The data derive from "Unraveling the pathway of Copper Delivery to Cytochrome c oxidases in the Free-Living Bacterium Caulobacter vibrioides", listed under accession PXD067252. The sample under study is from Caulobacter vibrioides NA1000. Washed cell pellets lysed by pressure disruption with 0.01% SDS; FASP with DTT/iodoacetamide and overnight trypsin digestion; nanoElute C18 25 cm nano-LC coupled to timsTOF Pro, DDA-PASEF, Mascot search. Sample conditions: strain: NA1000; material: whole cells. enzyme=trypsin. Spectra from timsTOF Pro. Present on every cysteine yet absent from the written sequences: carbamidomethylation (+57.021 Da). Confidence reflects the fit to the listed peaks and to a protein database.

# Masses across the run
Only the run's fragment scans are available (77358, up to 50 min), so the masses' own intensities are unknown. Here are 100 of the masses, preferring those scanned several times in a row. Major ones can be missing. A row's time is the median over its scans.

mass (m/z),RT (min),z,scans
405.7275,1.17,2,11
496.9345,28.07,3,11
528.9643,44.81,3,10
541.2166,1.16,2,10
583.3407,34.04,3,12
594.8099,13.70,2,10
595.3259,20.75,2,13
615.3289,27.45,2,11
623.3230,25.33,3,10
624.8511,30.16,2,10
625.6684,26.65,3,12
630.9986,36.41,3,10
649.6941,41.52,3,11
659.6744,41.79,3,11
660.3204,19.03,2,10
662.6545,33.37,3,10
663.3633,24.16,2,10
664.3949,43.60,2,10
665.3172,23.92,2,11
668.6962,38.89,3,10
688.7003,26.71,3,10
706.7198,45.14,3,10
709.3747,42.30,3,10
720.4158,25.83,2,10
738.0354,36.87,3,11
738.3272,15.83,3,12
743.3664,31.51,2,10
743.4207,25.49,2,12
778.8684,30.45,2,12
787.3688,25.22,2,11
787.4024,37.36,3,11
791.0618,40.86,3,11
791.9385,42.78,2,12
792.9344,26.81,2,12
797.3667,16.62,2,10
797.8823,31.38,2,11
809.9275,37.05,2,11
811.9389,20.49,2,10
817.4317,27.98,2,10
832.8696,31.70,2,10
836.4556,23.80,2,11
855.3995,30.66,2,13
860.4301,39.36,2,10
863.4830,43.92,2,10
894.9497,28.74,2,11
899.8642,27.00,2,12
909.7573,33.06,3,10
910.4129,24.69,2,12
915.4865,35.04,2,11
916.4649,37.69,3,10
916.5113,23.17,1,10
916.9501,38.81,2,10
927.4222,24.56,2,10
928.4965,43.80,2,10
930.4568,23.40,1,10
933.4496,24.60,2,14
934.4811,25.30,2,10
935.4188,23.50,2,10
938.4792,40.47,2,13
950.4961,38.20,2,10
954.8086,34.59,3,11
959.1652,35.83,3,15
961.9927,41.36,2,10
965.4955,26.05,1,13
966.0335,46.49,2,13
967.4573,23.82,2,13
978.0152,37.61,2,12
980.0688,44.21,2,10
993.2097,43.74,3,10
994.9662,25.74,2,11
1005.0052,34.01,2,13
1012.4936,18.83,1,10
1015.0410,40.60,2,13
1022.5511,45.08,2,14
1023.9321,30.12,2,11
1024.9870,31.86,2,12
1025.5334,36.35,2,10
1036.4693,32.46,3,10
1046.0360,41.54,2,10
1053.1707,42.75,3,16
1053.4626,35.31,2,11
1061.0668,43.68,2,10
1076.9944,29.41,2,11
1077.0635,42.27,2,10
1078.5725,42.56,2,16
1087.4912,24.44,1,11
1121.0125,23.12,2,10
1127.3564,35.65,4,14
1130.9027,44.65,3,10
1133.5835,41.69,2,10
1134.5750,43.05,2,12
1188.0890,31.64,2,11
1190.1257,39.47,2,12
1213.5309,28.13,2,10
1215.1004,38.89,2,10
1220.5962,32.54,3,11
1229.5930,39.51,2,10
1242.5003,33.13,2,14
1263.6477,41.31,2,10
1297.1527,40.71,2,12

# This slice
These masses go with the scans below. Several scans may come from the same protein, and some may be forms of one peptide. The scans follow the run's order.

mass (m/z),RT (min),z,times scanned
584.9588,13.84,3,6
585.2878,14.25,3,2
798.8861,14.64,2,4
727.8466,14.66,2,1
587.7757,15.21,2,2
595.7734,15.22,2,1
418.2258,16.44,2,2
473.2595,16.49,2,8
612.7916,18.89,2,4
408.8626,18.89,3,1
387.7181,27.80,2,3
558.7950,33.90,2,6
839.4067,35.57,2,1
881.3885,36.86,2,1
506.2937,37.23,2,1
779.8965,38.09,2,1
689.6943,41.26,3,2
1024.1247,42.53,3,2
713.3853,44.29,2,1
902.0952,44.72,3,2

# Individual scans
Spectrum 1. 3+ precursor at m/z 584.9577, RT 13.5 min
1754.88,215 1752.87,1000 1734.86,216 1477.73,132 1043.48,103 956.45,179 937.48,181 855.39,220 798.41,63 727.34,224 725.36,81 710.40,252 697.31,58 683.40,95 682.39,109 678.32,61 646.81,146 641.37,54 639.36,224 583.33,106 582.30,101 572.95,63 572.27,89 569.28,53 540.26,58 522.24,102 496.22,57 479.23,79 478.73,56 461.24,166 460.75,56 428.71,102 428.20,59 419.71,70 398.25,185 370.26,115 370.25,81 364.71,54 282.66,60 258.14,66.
Sequence: RAAVPSGASTGAHEANEK
Posterior probability: 0.99
Fragment matches: 461.24 [y4], 727.34 [y6], 855.39 [y8], 428.20 [y8++], 956.45 [y9], 478.73 [y9++], 1043.48 [y10], 522.24 [y10++], 678.32 [y14++], 398.25 [b4], 639.36 [b7], 710.40 [b8], 582.30 [b13++], 646.81 [b14++], 1477.73 [b16], 258.14 [y2-H2O], 572.27 [y5-H2O], 282.66 [b6-H2O++], 937.48 [b11-H2O], 1752.87 [p]

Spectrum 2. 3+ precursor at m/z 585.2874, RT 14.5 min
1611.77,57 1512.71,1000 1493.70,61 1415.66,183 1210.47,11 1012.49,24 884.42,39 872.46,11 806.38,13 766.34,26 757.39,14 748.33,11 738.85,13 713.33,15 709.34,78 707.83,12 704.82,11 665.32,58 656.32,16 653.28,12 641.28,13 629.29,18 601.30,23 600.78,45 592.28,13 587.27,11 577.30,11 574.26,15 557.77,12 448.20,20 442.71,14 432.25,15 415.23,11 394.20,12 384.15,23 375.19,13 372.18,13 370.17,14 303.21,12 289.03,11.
Sequence: AAVPSGASTGAHEAN(deam)EKR
Posterior probability: 0.85
Fragment matches: 303.21 [y2], 432.25 [y3], 884.42 [y7], 442.71 [y7++], 1012.49 [y9], 600.78 [y11++], 1415.66 [y14], 1512.71 [y15], 1611.77 [y16], 806.38 [y16++], 415.23 [y3-NH3], 601.30 [y5-NH3], 592.28 [y11-NH3++], 748.33 [y15-NH3++], 653.28 [b15-NH3++]

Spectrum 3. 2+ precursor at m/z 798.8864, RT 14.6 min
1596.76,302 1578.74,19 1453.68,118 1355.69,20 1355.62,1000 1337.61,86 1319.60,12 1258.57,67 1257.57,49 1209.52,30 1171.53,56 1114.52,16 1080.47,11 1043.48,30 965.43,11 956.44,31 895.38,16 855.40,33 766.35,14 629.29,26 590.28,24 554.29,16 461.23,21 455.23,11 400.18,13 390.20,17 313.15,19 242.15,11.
Relative to scan 1, this peptide measures about 156.09 Da lighter. Shared peaks include that scan's y4, y8, y9 and y10. Moved by the same mass: scan 1's b8 to 554.29 (b7 here).
Sequence: AAVPSGASTGAHEANEK
Posterior probability: 0.99
Fragment matches: 390.20 [y3], 461.23 [y4], 590.28 [y5], 855.40 [y8], 956.44 [y9], 1043.48 [y10], 1114.52 [y11], 1171.53 [y12], 1258.57 [y13], 1355.62 [y14], 242.15 [b3], 554.29 [b7], 1337.61 [y14-H2O], 1596.76 [p], 313.15 [int. PSGA], 400.18 [int. PSGAS]

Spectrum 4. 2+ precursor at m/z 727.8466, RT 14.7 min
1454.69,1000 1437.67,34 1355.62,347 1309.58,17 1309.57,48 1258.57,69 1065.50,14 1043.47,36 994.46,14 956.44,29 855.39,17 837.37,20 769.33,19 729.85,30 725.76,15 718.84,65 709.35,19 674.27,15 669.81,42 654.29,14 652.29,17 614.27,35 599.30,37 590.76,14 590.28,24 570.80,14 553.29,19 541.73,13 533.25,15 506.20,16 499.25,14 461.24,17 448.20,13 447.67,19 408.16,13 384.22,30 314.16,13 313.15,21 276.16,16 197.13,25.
Against scan 3, this peptide measures about 142.08 Da lighter. Shared peaks include that scan's y4, y5, y8, y9, y10, y13 and y14.
Sequence: VPSGASTGAHEANEK
Posterior probability: 0.99
Fragment matches: 276.16 [y2], 461.24 [y4], 590.28 [y5], 855.39 [y8], 956.44 [y9], 1043.47 [y10], 1258.57 [y13], 1355.62 [y14], 197.13 [b2], 499.25 [b6], 994.46 [b11], 1065.50 [b12], 533.25 [b12++], 837.37 [y8-H2O], 669.81 [y14-NH3++], 718.84 [p-H2O++], 1454.69 [p]

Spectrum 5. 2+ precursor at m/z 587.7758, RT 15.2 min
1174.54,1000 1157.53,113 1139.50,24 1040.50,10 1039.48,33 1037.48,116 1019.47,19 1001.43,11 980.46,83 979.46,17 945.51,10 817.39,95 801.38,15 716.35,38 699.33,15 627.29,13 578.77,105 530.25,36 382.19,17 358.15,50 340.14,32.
Sequence: HGYTSVMSHR
Posterior probability: 0.99
Fragment matches: 530.25 [y4], 716.35 [y6], 817.39 [y7], 980.46 [y8], 1037.48 [y9], 358.15 [b3], 382.19 [y3-NH3], 699.33 [y6-NH3], 1019.47 [y9-H2O], 340.14 [b3-H2O], 627.29 [b6-H2O], 578.77 [p-H2O++], 1174.54 [p]

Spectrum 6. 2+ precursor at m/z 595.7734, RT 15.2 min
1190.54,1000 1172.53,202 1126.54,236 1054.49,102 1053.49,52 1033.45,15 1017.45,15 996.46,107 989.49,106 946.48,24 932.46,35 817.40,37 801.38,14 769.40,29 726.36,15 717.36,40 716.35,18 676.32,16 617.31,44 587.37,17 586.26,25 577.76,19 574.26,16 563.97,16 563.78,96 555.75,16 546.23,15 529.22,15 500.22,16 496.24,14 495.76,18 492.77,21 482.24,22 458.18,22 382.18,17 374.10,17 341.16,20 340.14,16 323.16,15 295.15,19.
Sequence: HGYTSVM(ox)SHR
Posterior probability: 0.90
Fragment matches: 996.46 [y8], 1053.49 [y9], 546.23 [b5], 323.16 [b6++], 295.15 [y2-NH3], 382.18 [y3-NH3], 529.22 [y4-NH3], 769.40 [y7-CH4SO], 932.46 [y8-CH4SO], 989.49 [y9-CH4SO], 340.14 [b3-H2O], 563.78 [p-CH4SO++], 1190.54 [p]

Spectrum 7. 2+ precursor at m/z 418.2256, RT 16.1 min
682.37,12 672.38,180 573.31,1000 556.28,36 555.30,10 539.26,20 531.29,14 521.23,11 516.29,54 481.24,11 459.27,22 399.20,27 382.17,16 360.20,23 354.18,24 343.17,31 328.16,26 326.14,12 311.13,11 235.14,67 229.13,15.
Sequence: YVGGVNAR
Posterior probability: 0.99
Fragment matches: 360.20 [y3], 459.27 [y4], 516.29 [y5], 573.31 [y6], 672.38 [y7], 229.13 [y2-NH3], 343.17 [y3-NH3], 556.28 [y6-NH3], 235.14 [a2], 328.16 [int. GGVN]

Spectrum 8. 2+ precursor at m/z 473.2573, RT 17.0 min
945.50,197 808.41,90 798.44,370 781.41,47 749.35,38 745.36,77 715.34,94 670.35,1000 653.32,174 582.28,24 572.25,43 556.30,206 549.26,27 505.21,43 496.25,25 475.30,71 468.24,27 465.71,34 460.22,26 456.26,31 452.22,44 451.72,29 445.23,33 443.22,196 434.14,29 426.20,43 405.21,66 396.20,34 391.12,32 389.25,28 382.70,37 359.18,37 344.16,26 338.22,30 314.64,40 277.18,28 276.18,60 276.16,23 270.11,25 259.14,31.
Sequence: FKNIMHR
Posterior probability: 0.98
Fragment matches: 443.22 [y3], 556.30 [y4], 670.35 [y5], 798.44 [y6], 426.20 [y3-NH3], 653.32 [y5-NH3], 781.41 [y6-NH3], 259.14 [b2-NH3], 945.50 [p], 359.18 [int. NIM]

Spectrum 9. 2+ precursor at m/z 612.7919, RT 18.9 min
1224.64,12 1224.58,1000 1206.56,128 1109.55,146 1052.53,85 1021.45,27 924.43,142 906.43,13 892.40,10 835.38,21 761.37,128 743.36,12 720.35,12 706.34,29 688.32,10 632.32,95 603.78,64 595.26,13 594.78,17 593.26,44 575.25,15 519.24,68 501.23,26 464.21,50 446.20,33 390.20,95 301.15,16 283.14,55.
Sequence: N(deam)GKYELEGEGK
Posterior probability: 0.99
Fragment matches: 390.20 [y4], 519.24 [y5], 632.32 [y6], 761.37 [y7], 924.43 [y8], 1052.53 [y9], 1109.55 [y10], 301.15 [b3], 464.21 [b4], 593.26 [b5], 706.34 [b6], 835.38 [b7], 892.40 [b8], 1021.45 [b9], 501.23 [y5-H2O], 743.36 [y7-H2O], 906.43 [y8-H2O], 283.14 [b3-H2O], 446.20 [b4-H2O], 575.25 [b5-H2O], 688.32 [b6-H2O], 603.78 [p-H2O++], 1224.58 [p]

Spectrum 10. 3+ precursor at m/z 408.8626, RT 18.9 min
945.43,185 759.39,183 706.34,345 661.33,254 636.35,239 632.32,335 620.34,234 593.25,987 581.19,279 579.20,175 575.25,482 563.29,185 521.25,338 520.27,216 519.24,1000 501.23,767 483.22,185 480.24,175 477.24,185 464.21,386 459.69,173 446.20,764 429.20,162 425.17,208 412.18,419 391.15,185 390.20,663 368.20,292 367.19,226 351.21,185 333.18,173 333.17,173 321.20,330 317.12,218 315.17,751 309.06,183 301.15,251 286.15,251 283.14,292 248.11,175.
The same neutral mass as scan 9, at another charge and at about the same time. The peaks in common include that scan's b3, b4, b5, b6, y4, y5 and y6.
Sequence: N(deam)GKYELEGEGK
Posterior probability: 0.99
Fragment matches: 333.17 [y3], 390.20 [y4], 519.24 [y5], 632.32 [y6], 301.15 [b3], 464.21 [b4], 593.25 [b5], 706.34 [b6], 315.17 [y3-H2O], 283.14 [b3-H2O], 446.20 [b4-H2O], 575.25 [b5-H2O], 429.20 [int. ELEG]

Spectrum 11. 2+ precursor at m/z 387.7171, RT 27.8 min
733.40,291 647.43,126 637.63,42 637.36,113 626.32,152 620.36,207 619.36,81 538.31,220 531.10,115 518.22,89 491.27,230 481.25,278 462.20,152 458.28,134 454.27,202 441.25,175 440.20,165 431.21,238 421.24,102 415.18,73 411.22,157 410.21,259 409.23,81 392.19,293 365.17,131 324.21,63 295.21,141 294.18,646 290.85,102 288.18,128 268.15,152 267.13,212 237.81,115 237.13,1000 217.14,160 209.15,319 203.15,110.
Sequence: AGHSKFK
Posterior probability: 0.60
Fragment matches: 294.18 [y2], 481.25 [b5]

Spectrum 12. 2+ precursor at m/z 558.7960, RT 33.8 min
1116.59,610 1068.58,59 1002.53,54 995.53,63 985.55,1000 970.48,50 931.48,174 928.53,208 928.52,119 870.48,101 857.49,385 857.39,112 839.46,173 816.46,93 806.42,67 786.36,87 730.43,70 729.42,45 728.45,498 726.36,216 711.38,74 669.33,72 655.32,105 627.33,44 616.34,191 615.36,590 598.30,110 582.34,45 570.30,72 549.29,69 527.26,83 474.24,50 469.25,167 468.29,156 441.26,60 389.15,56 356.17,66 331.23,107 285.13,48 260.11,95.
Sequence: MGAEIFHALK
Posterior probability: 0.99
Fragment matches: 331.23 [y3], 468.29 [y4], 615.36 [y5], 728.45 [y6], 857.49 [y7], 928.53 [y8], 985.55 [y9], 260.11 [b3], 389.15 [b4], 786.36 [b7], 857.39 [b8], 970.48 [b9], 1116.59 [p], 285.13 [int. FH], 356.17 [int. FHA], 469.25 [int. IFHA], 527.26 [int. EIFH]
Probably co-isolated: LADSIEQALR [z=2] - 616.34 [y5], 729.42 [y6], 816.46 [y7], 931.48 [y8]

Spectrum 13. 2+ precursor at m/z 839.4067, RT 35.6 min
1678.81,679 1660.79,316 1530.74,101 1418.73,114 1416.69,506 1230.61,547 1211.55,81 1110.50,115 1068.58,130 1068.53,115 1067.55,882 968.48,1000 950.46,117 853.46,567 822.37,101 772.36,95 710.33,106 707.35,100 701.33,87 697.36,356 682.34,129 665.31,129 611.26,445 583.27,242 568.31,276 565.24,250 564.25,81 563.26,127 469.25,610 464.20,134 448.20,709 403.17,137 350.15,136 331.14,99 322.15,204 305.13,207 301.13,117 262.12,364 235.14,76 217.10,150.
Sequence: none found

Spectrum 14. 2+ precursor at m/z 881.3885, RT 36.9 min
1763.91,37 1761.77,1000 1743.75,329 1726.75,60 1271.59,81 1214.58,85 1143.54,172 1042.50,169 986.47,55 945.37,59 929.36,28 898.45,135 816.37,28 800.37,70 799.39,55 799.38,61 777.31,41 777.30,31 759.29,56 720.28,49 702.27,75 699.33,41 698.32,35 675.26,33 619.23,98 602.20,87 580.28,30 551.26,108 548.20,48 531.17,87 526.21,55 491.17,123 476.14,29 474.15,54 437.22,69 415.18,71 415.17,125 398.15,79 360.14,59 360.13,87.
Sequence: MGGNMGATGSVTFNFDR
Posterior probability: 0.99
Fragment matches: 437.22 [y3], 551.26 [y4], 698.32 [y5], 799.38 [y6], 898.45 [y7], 1042.50 [y9], 1143.54 [y10], 1214.58 [y11], 1271.59 [y12], 360.13 [b4], 491.17 [b5], 548.20 [b6], 619.23 [b7], 720.28 [b8], 777.30 [b9], 474.15 [b5-NH3], 531.17 [b6-NH3], 602.20 [b7-NH3], 702.27 [b8-H2O], 759.29 [b9-H2O], 1761.77 [p]

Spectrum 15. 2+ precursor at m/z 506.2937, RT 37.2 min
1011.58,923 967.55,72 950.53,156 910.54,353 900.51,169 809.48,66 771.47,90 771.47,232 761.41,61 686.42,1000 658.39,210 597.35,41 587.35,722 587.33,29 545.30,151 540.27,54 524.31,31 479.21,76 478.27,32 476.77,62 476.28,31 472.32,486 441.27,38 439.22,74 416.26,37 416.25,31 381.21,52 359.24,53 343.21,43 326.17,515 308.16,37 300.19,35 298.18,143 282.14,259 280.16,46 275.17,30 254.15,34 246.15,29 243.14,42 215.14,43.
Sequence: TE(-h2o)IVDIIAR
Posterior probability: 0.55
Lower-ranked matches: T(-h2o)EIVDIIAR, probability 0.30
Fragment matches (best match): 359.24 [y3], 472.32 [y4], 587.35 [y5], 686.42 [y6], 910.54 [y8], 326.17 [b3], 540.27 [b5], 308.16 [b3-H2O], 298.18 [a3], 1011.58 [p], 439.22 [int. E(-h2o)IVD], 441.27 [int. IVDI]

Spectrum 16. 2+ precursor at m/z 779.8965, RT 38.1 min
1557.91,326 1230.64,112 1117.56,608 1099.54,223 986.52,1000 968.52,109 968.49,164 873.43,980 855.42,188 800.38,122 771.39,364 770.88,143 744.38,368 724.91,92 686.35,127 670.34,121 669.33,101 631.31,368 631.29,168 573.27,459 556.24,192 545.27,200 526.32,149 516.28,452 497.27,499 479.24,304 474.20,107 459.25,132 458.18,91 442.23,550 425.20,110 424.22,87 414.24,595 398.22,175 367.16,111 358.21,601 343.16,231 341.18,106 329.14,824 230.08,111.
Sequence: VDNLMIELDGTPNK
Posterior probability: 0.99
Fragment matches: 358.21 [y3], 459.25 [y4], 516.28 [y5], 631.31 [y6], 744.38 [y7], 873.43 [y8], 986.52 [y9], 1117.56 [y10], 1230.64 [y11], 329.14 [b3], 442.23 [b4], 573.27 [b5], 686.35 [b6], 341.18 [y3-NH3], 855.42 [y8-H2O], 968.49 [y9-H2O], 1099.54 [y10-H2O], 424.22 [b4-H2O], 425.20 [b4-NH3], 556.24 [b5-NH3], 669.33 [b6-NH3], 414.24 [a4], 545.27 [a5], 770.88 [p-H2O++], 230.08 [int. DN], 343.16 [int. DNL], 474.20 [int. DNLM]

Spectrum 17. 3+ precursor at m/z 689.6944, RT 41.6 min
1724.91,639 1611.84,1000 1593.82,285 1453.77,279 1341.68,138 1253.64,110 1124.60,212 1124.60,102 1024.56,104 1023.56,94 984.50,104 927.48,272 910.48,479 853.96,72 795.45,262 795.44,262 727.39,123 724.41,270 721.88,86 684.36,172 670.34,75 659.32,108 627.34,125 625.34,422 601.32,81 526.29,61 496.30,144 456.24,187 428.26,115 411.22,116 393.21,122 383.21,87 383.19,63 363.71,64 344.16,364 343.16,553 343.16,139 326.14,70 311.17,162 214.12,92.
Sequence: VNQ(deam)IGTLSETIDAVELAHR
Posterior probability: 0.95
Fragment matches: 383.21 [y3], 496.30 [y4], 625.34 [y5], 724.41 [y6], 795.45 [y7], 910.48 [y8], 1023.56 [y9], 1124.60 [y10], 1253.64 [y11], 1453.77 [y13], 1611.84 [y15], 1724.91 [y16], 927.48 [y17++], 984.50 [y18++], 214.12 [b2], 343.16 [b3], 456.24 [b4], 727.39 [b7], 1593.82 [y15-H2O], 853.96 [y16-H2O++], 326.14 [b3-NH3], 1024.56 [y9 isotope]

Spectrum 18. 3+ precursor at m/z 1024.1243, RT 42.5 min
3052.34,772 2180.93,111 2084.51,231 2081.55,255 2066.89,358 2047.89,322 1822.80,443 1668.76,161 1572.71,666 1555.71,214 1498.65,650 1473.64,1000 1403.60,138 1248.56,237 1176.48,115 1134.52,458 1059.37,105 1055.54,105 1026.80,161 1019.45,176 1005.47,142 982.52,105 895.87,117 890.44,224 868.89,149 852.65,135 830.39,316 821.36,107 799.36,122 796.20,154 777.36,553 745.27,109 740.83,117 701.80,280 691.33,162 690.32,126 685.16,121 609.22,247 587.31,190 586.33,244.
Sequence: LLDMLDEDDDVQAVYSNEDISDEDLAK
Posterior probability: 0.90
Fragment matches: 690.32 [y6], 777.36 [y7], 890.44 [y8], 1005.47 [y9], 1134.52 [y10], 1248.56 [y11], 1498.65 [y13], 799.36 [y14++], 1668.76 [y15], 586.33 [b5], 830.39 [b7], 1473.64 [b13], 1572.71 [b14], 1822.80 [b16], 2180.93 [b19], 740.83 [y13-H2O++], 1555.71 [b14-NH3], 2047.89 [b18-H2O]

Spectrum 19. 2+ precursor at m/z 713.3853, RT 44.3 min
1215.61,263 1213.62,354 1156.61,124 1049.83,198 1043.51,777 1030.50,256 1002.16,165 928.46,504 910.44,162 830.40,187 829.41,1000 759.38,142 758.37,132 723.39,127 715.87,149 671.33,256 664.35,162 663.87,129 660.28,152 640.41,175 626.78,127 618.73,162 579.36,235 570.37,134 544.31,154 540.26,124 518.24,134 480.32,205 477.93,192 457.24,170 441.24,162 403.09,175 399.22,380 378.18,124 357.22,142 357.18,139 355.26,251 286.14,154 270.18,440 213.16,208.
Sequence: VLGLDVASTEFFK
Posterior probability: 0.99
Fragment matches: 441.24 [y3], 671.33 [y5], 758.37 [y6], 829.41 [y7], 928.46 [y8], 1043.51 [y9], 1156.61 [y10], 1213.62 [y11], 213.16 [b2], 270.18 [b3], 579.36 [b6-H2O], 286.14 [int. GLD], 399.22 [int. LGLD]

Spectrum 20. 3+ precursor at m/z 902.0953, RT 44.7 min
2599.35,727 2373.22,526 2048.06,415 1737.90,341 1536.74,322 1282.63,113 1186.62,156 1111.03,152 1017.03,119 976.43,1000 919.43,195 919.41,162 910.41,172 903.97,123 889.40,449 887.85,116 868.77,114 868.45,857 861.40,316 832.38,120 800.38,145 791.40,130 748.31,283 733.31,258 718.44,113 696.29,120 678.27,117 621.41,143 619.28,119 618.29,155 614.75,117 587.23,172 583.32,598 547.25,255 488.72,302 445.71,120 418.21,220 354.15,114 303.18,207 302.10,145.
Sequence: GVQQAVDAVN(deam)GEIFDALSGVDAEDQR
Posterior probability: 0.95
Fragment matches: 303.18 [y2], 418.21 [y3], 547.25 [y4], 618.29 [y5], 733.31 [y6], 832.38 [y7], 889.40 [y8], 976.43 [y9], 488.72 [y9++], 861.40 [y16++], 1111.03 [y21++], 583.32 [b6], 868.45 [b9], 1282.63 [b13], 910.41 [y17-NH3++], 302.10 [int. N(deam)GE]

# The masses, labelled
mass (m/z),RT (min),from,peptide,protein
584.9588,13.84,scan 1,RAAVPSGASTGAHEANEK,eno
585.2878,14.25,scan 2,AAVPSGASTGAHEAN(deam)EKR,eno
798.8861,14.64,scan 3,AAVPSGASTGAHEANEK,eno
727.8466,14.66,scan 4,VPSGASTGAHEANEK,eno
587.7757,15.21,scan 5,HGYTSVMSHR,eno
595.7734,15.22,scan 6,HGYTSVM(ox)SHR,eno
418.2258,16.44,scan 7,YVGGVNAR,eno
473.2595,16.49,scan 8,FKNIMHR,CCNA_03352
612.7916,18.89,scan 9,N(deam)GKYELEGEGK,eno
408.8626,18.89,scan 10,N(deam)GKYELEGEGK,eno
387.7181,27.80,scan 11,AGHSKFK (uncertain),"CCNA_03352, if the peptide is right"
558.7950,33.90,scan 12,MGAEIFHALK,eno
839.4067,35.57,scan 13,not assigned,-
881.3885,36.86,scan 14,MGGNMGATGSVTFNFDR,CCNA_03352
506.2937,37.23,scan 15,TE(-h2o)IVDIIAR (site uncertain),eno
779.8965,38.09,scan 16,VDNLMIELDGTPNK,eno
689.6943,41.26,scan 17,VNQ(deam)IGTLSETIDAVELAHR,eno
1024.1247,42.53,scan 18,LLDMLDEDDDVQAVYSNEDISDEDLAK,CCNA_03352
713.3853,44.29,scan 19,VLGLDVASTEFFK,eno
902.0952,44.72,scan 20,GVQQAVDAVN(deam)GEIFDALSGVDAEDQR,eno

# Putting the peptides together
- Scans 1, 2, 3, 4, 5, 6, 7, 9, 10, 12, 15, 16, 17, 19 and 20: 13 peptides of Enolase (eno, B8GW68). These scans cover residues 2-10, 34-52, 63-88, 90-103, 133-140, 181-190, 238-261 and 338-366 of its 426 residues.
- Scans 8, 14 and 18: 3 peptides of Probable transcriptional regulatory protein CCNA_03352 (CCNA_03352, B8H462). These scans cover residues 7-13, 119-135 and 223-249 of its 251 residues. Scan 11 may belong here too.